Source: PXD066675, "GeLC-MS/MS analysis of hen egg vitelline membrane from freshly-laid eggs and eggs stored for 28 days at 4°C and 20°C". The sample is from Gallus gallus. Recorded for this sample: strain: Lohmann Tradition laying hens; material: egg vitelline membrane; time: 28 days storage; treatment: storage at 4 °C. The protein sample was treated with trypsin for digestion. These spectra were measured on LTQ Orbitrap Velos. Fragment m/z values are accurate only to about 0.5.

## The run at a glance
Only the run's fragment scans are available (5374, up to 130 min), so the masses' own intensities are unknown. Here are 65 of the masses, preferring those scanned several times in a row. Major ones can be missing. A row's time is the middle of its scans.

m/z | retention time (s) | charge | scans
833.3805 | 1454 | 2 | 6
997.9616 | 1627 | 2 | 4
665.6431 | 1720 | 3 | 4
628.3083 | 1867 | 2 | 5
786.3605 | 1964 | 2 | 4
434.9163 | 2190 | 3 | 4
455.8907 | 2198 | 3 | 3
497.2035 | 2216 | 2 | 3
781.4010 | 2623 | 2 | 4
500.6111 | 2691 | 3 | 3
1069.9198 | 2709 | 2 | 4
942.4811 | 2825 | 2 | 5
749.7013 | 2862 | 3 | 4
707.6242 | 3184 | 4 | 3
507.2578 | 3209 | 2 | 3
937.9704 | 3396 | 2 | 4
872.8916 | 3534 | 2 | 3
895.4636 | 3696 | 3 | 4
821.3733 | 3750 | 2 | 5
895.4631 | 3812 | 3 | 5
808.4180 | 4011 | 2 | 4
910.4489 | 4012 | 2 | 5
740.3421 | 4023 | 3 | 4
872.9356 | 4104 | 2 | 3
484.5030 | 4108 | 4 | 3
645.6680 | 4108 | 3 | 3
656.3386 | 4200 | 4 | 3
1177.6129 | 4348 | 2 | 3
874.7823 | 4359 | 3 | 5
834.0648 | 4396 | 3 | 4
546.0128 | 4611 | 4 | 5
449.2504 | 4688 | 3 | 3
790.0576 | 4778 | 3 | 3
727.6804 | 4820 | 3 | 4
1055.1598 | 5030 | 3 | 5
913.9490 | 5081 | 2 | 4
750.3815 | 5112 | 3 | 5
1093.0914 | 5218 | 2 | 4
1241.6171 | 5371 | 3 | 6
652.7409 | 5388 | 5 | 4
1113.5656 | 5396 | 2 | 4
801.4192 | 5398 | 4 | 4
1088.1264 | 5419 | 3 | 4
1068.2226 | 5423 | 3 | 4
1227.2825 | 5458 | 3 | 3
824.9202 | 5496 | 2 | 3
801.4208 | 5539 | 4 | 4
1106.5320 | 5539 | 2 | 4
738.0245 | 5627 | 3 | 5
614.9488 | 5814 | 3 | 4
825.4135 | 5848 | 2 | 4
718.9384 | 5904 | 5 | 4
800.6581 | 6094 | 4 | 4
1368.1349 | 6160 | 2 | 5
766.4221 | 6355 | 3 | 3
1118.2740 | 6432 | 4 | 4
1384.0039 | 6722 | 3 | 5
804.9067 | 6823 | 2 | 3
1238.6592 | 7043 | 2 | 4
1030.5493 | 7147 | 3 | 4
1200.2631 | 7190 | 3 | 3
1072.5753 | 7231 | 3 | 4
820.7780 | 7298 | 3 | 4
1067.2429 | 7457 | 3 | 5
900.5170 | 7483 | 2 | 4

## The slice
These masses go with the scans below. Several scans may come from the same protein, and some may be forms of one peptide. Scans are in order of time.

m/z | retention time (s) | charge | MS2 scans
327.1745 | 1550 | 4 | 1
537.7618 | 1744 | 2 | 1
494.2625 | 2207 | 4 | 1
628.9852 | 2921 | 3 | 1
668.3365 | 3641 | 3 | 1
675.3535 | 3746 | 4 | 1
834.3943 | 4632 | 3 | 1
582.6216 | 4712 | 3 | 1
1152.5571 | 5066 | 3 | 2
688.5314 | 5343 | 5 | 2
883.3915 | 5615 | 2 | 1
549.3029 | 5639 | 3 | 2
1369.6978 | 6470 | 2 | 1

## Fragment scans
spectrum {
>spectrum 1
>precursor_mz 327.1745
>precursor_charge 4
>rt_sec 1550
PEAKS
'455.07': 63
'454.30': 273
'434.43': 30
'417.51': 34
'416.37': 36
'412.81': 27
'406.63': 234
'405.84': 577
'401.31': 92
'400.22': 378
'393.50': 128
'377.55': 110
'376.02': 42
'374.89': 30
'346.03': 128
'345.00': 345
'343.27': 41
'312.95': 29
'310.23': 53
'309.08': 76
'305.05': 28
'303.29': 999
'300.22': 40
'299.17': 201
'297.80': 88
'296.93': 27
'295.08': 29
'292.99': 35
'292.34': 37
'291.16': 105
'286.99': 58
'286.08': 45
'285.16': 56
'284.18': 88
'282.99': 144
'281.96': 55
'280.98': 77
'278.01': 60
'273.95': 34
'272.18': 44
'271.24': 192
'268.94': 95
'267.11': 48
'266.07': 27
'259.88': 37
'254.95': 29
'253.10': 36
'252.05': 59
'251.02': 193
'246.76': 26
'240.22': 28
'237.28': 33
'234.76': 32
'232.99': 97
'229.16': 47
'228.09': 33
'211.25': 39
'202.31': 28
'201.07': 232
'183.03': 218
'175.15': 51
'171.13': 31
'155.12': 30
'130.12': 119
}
Call: unknown

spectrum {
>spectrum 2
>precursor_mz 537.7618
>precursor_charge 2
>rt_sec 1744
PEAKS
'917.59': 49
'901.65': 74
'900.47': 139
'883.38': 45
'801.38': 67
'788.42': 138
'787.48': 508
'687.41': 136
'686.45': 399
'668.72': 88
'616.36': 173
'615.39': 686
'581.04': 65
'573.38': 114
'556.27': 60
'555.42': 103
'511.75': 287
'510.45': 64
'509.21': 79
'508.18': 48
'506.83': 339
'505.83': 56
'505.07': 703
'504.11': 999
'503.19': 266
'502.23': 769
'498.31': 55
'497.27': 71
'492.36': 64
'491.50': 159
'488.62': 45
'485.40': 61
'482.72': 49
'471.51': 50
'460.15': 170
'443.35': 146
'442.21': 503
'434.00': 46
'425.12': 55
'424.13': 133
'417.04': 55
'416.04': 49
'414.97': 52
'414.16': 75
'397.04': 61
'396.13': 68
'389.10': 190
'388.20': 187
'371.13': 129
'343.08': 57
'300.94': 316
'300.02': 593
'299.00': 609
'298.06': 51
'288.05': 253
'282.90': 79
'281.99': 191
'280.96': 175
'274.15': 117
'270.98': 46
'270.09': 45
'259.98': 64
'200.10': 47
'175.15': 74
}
Call: DD(cam)TALNNVR
Estimated probability: 25%
Alternatives: D(cam)DTALNNVR (prob. 25%); (cam)-DDTALNNVR (prob. 25%); another sequence or form (prob. 25%)
The site of the modification is ambiguous.
Peaks accounted for, assuming the first: y1 175.15, y2 274.15, y3 388.20, y4 502.23, y5 615.39, y6 686.45, y7 787.48, b2 288.05, b3 389.10, b4 460.15, b5 573.38, b7 801.38, b8 900.47, b2-18 270.09, b3-18 371.13, b4-18 442.21, b8-17 883.38, b4-18 isotope 443.35, y4 isotope 503.19, y5 isotope 616.36, y6 isotope 687.41, y7 isotope 788.42, b8 isotope 901.65

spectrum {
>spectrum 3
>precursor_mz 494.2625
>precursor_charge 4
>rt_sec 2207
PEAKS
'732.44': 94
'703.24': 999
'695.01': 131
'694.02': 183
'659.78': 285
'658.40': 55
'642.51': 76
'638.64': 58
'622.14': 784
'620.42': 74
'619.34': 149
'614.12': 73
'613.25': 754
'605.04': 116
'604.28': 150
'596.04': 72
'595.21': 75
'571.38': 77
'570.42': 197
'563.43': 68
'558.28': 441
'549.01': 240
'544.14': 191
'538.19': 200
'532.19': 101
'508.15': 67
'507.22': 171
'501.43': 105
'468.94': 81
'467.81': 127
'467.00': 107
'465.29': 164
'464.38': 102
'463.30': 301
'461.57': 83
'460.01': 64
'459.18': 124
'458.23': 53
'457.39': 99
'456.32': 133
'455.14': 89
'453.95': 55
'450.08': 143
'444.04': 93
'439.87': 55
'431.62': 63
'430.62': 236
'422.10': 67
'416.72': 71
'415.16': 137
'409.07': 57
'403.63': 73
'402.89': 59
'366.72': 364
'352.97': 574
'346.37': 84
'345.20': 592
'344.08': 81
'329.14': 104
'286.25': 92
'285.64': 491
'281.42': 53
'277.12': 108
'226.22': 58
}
Call: C(cam)KIC(cam)GLQTKVESPQGLR
Estimated probability: 99%
Peaks accounted for: y3 345.20, y5 570.42, y5^2+ 285.64, y9^2+ 507.22, y10^2+ 558.28, y11^2+ 622.14, b5 619.34, b6 732.44, b6^2+ 366.72, b11^2+ 659.78, b12^2+ 703.24, y4-17 456.32, y5 isotope 571.38, b5 isotope 620.42

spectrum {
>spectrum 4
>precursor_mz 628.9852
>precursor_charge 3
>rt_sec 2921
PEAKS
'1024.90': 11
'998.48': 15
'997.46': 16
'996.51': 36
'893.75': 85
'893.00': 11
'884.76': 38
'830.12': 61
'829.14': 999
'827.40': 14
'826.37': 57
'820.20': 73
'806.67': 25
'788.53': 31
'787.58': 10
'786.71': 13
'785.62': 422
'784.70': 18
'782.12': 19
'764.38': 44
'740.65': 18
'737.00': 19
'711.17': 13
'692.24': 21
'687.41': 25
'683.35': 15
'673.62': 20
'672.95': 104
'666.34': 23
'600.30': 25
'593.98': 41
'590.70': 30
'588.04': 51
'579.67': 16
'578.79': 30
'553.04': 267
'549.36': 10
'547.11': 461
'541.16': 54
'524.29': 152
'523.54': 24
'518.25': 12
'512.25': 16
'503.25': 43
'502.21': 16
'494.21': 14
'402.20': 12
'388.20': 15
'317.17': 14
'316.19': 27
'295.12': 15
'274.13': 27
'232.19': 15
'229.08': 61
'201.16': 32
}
Call: VESPQGLRDDTALN(deam)NVR
Estimated probability: 75%
Alternatives: VESPQGLRDDTALNN(deam)VR (prob. 15%)
The site of the modification is ambiguous.
Peaks accounted for, assuming the first: y2 274.13, y4 503.25, y6 687.41, y7 788.53, y10^2+ 588.04, y12^2+ 672.95, y14^2+ 785.62, y15^2+ 829.14, y15^3+ 553.04, y16^2+ 893.75, b2 229.08, b3 316.19, b5 541.16, y10-18^2+ 578.79, y15-18^3+ 547.11, a2 201.16, b5-17 or y14^3+ 524.29

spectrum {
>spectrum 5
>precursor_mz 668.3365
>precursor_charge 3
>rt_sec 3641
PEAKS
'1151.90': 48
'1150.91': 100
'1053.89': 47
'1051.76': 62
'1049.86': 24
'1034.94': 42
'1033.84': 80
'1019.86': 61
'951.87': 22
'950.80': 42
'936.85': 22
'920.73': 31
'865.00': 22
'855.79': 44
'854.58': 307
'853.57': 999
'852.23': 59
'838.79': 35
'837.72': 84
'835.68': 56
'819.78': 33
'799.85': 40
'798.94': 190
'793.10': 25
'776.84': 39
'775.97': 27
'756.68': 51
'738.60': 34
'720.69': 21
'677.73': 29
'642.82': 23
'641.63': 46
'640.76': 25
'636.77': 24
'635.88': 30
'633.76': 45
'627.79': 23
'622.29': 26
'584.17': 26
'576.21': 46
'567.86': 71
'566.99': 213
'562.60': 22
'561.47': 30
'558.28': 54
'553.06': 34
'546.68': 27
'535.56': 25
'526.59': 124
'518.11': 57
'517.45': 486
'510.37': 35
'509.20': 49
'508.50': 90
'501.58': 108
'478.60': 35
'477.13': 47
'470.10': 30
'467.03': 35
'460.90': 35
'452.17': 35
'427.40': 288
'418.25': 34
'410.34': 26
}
Call: TREYTSVITVPN(deam)GGHWGK
Estimated probability: 95%
Peaks accounted for: y6 641.63, y7 756.68, y8 853.57, y8^2+ 427.40, y9^2+ 477.13, y11^2+ 584.17, b7 837.72, b8 950.80, b9 1051.76, b9^2+ 526.59, b10 1150.91, y8-18 835.68, b9-18 1033.84, b9-18^2+ 517.45, b10-18^2+ 566.99, y6 isotope 642.82, b7 isotope 838.79, y8 isotope 854.58, b9-18 isotope 1034.94, b10 isotope 1151.90

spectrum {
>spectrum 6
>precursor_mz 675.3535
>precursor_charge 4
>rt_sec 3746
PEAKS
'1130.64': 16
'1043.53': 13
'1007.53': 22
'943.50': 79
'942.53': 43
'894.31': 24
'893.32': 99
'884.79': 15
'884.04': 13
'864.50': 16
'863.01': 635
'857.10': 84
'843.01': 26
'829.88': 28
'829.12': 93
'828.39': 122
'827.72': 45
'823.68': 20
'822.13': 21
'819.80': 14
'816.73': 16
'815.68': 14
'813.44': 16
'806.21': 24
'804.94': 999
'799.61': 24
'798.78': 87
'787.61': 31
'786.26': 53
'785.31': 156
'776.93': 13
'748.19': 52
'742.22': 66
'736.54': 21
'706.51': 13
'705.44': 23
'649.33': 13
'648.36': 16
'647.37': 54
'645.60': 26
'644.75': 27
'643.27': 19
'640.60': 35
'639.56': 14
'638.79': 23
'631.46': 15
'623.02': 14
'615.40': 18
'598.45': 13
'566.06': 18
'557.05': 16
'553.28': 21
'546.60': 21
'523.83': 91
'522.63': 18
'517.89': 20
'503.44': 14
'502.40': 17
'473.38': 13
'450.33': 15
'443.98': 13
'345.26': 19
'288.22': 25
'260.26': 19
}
Call: IC(pam)GLQTKVESPQGLRDDTALNNVR
Estimated probability: 70%
Alternatives: another sequence or form (prob. 30%)
Peaks accounted for: y13^2+ 736.54, y14^2+ 785.31, y14^3+ 523.83, y15^2+ 828.39, y16^2+ 893.32, y17^2+ 942.53, b2 288.22, y22-18^3+ or y22-17^3+ 798.78

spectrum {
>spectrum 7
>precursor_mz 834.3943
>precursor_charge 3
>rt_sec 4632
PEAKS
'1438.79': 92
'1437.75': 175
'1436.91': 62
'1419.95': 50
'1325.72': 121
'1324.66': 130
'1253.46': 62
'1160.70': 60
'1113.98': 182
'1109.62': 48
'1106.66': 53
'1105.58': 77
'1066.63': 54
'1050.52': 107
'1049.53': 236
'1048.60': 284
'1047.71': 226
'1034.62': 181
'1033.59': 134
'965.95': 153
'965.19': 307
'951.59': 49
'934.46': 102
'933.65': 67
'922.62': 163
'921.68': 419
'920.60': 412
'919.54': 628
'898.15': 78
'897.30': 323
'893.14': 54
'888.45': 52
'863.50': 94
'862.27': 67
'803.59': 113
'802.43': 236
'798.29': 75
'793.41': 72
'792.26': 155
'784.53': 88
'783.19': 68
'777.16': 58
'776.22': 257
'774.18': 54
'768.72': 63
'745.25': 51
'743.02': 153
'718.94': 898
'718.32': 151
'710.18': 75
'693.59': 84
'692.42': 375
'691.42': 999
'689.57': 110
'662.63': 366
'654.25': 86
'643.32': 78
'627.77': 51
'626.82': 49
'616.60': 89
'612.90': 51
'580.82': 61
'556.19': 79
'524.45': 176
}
Call: QFC(cam)HSGYAN(deam)GFALKVEPSQFGR
Estimated probability: 95%
Peaks accounted for: y6 691.42, y8 919.54, y9 1047.71, y9^2+ 524.45, y10 1160.70, y11^2+ 616.60, y13^2+ 718.32, y14^2+ 776.22, y16^2+ 893.14, y17^2+ 921.68, y18^2+ 965.19, y19^2+ 1033.59, y20^2+ 1113.98, y20^3+ 743.02, b8 951.59, b9 1066.63, b14^2+ 792.26, b4-17 556.19, b5-17 643.32, b7-17 863.50, b8-17 934.46, b9-18 1048.60, b11-18^2+ 626.82, y7-18 or y15-18^2+ 802.43, y6 isotope 692.42, y8 isotope 920.60, b9-18 isotope 1049.53

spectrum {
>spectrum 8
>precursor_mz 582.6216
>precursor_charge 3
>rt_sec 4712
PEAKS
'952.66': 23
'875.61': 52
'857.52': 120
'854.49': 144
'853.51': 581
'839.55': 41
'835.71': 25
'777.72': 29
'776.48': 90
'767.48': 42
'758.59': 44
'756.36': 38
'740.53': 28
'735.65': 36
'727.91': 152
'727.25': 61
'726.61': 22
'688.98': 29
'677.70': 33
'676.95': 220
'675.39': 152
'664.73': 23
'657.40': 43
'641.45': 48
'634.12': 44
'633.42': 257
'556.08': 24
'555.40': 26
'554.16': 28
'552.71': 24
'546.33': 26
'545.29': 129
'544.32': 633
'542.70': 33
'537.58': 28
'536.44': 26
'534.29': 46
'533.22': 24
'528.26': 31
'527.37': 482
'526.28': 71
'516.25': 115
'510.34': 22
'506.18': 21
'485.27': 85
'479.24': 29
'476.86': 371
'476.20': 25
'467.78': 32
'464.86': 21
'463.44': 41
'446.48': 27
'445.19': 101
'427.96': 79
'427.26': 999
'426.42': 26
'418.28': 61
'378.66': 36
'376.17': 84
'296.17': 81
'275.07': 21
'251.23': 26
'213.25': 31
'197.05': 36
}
Compared with scan 5, this peptide measures about 257.14 Da lighter. The peaks in common include that scan's y6, y7, y8, y8^2+ and y9^2+.
Call: EYTSVITVPN(deam)GGHWGK
Estimated probability: 55%
Alternatives: another sequence or form (prob. 45%)
Peaks accounted for: y4 527.37, y6 641.45, y7 756.36, y8 853.51, y8^2+ 427.26, y9 952.66, y9^2+ 476.86, y12^2+ 633.42, y13^2+ 676.95, b3-18 376.17, b6-18 675.39, b7-18 776.48, b10-18^2+ 544.32, y4 isotope 528.26, y8 isotope 854.49

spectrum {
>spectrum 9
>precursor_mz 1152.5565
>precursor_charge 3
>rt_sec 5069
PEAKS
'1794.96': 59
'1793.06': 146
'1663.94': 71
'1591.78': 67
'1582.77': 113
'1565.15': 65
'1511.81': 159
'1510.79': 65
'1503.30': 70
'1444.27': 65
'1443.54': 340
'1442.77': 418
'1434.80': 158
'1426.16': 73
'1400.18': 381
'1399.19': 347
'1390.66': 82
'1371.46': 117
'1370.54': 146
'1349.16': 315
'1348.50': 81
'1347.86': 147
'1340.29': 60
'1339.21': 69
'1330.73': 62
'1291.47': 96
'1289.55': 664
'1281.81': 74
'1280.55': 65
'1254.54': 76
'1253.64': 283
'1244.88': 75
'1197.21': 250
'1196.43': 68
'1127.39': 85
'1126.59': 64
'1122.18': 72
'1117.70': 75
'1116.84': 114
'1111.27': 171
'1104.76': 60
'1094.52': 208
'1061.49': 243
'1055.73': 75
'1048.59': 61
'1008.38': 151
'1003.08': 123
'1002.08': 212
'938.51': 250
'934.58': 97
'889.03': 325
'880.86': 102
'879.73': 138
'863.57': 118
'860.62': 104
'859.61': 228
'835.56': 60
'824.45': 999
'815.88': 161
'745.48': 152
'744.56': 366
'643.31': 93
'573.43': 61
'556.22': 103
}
Relative to scan 7, this peptide measures about 954.49 Da heavier. Shifted by that mass, divided by the ion's charge: that scan's y9^2+ to 1002.08 (y18^2+ here), y14^2+ to 1253.64 (y23^2+ here), y16^2+ to 1370.54 (y25^2+ here), y17^2+ to 1399.19 (y26^2+ here), y19^2+ to 1510.79 (y28^2+ here).
Call: QFC(cam)HSGYANGFALKVEPSQFGRDDTALNGIR
Estimated probability: 99%
Peaks accounted for: y6 643.31, y7 744.56, y18^2+ 1002.08, y22^2+ 1196.43, y23^2+ 1253.64, y25^2+ 1370.54, y26^2+ 1399.19, y28^2+ 1510.79, b4 573.43, b19^2+ 1061.49, b4-17 556.22, b24-18^2+ 1347.86, y8 or y24^3+ 859.61, y7 isotope 745.48

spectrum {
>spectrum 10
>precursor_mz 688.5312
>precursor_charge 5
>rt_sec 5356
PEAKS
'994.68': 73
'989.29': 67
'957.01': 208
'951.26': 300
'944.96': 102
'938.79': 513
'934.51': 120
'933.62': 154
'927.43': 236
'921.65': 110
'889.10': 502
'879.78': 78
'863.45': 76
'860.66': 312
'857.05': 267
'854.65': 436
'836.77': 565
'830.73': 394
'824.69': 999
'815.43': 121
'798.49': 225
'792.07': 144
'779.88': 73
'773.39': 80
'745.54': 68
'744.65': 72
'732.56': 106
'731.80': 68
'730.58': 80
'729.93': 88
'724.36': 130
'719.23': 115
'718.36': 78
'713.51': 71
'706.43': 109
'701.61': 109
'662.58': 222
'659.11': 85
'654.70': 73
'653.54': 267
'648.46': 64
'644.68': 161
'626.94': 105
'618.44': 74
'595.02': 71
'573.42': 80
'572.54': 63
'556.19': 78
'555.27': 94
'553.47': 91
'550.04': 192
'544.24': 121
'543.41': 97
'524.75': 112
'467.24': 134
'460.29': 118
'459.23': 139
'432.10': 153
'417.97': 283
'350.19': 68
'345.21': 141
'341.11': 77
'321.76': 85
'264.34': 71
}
Call: (pyro)-QFC(cam)HSGYANGFALKVEPSQFGRDDTALNGIR
Estimated probability: 99%
Peaks accounted for: y3 345.21, y4 459.23, y5 572.54, y20^3+ 729.93, b7 863.45, b7^2+ 432.10, b9^2+ 524.75, b10^2+ 553.47, b11^2+ 626.94, b18^2+ 989.29, y5-17 or b15^3+ 555.27, b12^2+ or y18-18^3+ 662.58

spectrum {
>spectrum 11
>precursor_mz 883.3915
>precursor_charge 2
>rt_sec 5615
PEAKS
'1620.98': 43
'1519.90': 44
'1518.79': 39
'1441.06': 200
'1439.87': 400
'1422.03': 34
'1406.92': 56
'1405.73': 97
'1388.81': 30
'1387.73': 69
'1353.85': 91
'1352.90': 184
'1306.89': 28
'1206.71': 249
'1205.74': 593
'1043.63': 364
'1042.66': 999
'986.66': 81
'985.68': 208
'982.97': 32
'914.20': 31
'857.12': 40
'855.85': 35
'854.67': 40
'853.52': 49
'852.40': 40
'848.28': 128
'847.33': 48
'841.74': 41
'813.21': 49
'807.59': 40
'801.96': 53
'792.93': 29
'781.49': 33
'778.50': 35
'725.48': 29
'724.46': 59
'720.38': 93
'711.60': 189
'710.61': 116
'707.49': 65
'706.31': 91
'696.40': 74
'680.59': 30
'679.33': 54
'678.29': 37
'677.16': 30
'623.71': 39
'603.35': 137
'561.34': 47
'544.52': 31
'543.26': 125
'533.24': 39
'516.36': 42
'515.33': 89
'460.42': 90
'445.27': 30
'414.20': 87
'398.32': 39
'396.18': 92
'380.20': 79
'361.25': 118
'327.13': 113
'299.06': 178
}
Call: YYSFYGDC(cam)SYVLTK
Estimated probability: 99%
Peaks accounted for: y3 361.25, y4 460.42, y5 623.71, y6 710.61, y8 985.68, y9 1042.66, y10 1205.74, y10^2+ 603.35, y11 1352.90, y11^2+ 677.16, y12 1439.87, y12^2+ 720.38, b2 327.13, b3 414.20, b4 561.34, b5 724.46, b6 781.49, b10 1306.89, b11 1405.73, b12 1518.79, y7-17 853.52, y12-18^2+ 711.60, b3-18 396.18, b4-18 543.26, b5-18 706.31, b11-18 1387.73, a2 299.06, a5 696.40, b5 isotope 725.48, y8 isotope 986.66, y9 isotope 1043.63, y10 isotope 1206.71, y11 isotope 1353.85, b11-18 isotope 1388.81, b11 isotope 1406.92, y12 isotope 1441.06, b12 isotope 1519.90

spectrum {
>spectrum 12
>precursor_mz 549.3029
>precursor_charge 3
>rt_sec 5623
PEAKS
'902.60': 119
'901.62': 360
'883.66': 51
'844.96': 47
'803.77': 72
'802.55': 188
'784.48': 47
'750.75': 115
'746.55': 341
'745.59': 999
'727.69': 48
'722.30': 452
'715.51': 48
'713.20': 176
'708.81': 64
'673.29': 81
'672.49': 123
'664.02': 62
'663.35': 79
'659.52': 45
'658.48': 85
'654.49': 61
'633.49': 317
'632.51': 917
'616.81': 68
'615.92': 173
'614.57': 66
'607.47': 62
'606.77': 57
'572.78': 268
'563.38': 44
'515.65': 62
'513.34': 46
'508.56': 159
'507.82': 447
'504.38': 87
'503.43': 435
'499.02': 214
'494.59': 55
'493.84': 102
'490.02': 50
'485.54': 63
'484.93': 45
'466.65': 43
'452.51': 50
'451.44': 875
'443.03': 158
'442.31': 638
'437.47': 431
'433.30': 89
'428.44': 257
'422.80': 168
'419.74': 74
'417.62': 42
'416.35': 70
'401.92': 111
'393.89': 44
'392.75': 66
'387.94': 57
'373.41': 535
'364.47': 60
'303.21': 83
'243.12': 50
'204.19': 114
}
Call: LRC(cam)LDGSVIESLVGK
Estimated probability: 99%
Peaks accounted for: y2 204.19, y3 303.21, y4 416.35, y5 503.43, y6 632.51, y7 745.59, y7^2+ 373.41, y8^2+ 422.80, b5 658.48, b6 715.51, b7 802.55, b7^2+ 401.92, b8 901.62, b8^2+ 451.44, b9^2+ 507.82, b10^2+ 572.78, b11^2+ 615.92, b12^2+ 672.49, b13^2+ 722.30, b14^2+ 750.75, y6-18 614.57, b7-18 784.48, b8-18^2+ 442.31, b9-18^2+ 499.02, b13-18^2+ 713.20, y5 isotope 504.38, y6 isotope 633.49, b5 isotope 659.52, y7 isotope 746.55, b8 isotope 902.60

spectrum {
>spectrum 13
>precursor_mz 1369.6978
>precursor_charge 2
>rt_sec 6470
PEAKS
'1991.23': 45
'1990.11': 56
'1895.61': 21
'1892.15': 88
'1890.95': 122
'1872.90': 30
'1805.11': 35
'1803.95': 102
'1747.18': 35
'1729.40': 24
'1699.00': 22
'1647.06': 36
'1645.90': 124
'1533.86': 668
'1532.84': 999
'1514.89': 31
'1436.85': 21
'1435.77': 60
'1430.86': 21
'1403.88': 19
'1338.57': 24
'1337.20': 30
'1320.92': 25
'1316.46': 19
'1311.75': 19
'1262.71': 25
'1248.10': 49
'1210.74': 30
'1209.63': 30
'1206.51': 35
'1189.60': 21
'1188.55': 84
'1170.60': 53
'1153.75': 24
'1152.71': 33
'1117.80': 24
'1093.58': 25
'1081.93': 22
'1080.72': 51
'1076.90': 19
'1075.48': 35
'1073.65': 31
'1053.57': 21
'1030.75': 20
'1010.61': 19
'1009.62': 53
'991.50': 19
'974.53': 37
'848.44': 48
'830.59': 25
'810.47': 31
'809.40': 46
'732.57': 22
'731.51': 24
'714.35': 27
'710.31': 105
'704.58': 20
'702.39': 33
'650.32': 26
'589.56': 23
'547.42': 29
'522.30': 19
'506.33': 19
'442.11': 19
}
Call: VQC(cam)VFDVSGTLPPEEASLVYFPKR
Estimated probability: 99%
Peaks accounted for: y4 547.42, y5 710.31, y6 809.40, y8 1009.62, y9 1080.72, y10 1209.63, y11 1338.57, y12 1435.77, y13 1532.84, y14 1645.90, y16 1803.95, y17 1890.95, y18 1990.11, b7 848.44, b10 1093.58, b11 1206.51, y13-18 1514.89, y17-18 1872.90, b9-18 974.53, b10-18 1075.48, b11-18 1188.55, y6 isotope 810.47, y8 isotope 1010.61, y12 isotope 1436.85, y13 isotope 1533.86, y14 isotope 1647.06, y16 isotope 1805.11, y18 isotope 1991.23

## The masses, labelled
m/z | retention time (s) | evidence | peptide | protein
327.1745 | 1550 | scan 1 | unassigned | -
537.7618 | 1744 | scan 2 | DD(cam)TALNNVR (only a guess) | VMO1, if the peptide is right
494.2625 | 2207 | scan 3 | C(cam)KIC(cam)GLQTKVESPQGLR | VMO1
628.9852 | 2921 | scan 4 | VESPQGLRDDTALN(deam)NVR (site uncertain) | VMO1
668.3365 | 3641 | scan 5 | TREYTSVITVPN(deam)GGHWGK | VMO1
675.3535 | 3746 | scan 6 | IC(pam)GLQTKVESPQGLRDDTALNNVR (uncertain) | VMO1, if the peptide is right
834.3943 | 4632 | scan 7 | QFC(cam)HSGYAN(deam)GFALKVEPSQFGR | VMO1
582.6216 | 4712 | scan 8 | EYTSVITVPN(deam)GGHWGK (uncertain) | VMO1, if the peptide is right
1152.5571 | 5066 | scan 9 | QFC(cam)HSGYANGFALKVEPSQFGRDDTALNGIR | VMO1
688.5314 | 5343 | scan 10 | (pyro)-QFC(cam)HSGYANGFALKVEPSQFGRDDTALNGIR | VMO1
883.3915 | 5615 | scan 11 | YYSFYGDC(cam)SYVLTK | MUC5ACL
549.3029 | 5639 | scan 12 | LRC(cam)LDGSVIESLVGK | VMO1
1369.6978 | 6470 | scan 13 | VQC(cam)VFDVSGTLPPEEASLVYFPKR | OLFML3

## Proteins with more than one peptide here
- Scans 3, 4, 5, 7, 9, 10 and 12: 6 peptides of Vitelline membrane outer layer protein 1 (VMO1, P41366). These scans cover residues 22-39, 44-89 and 153-178 of its 183 residues. Scans 2, 6 and 8 may belong here too.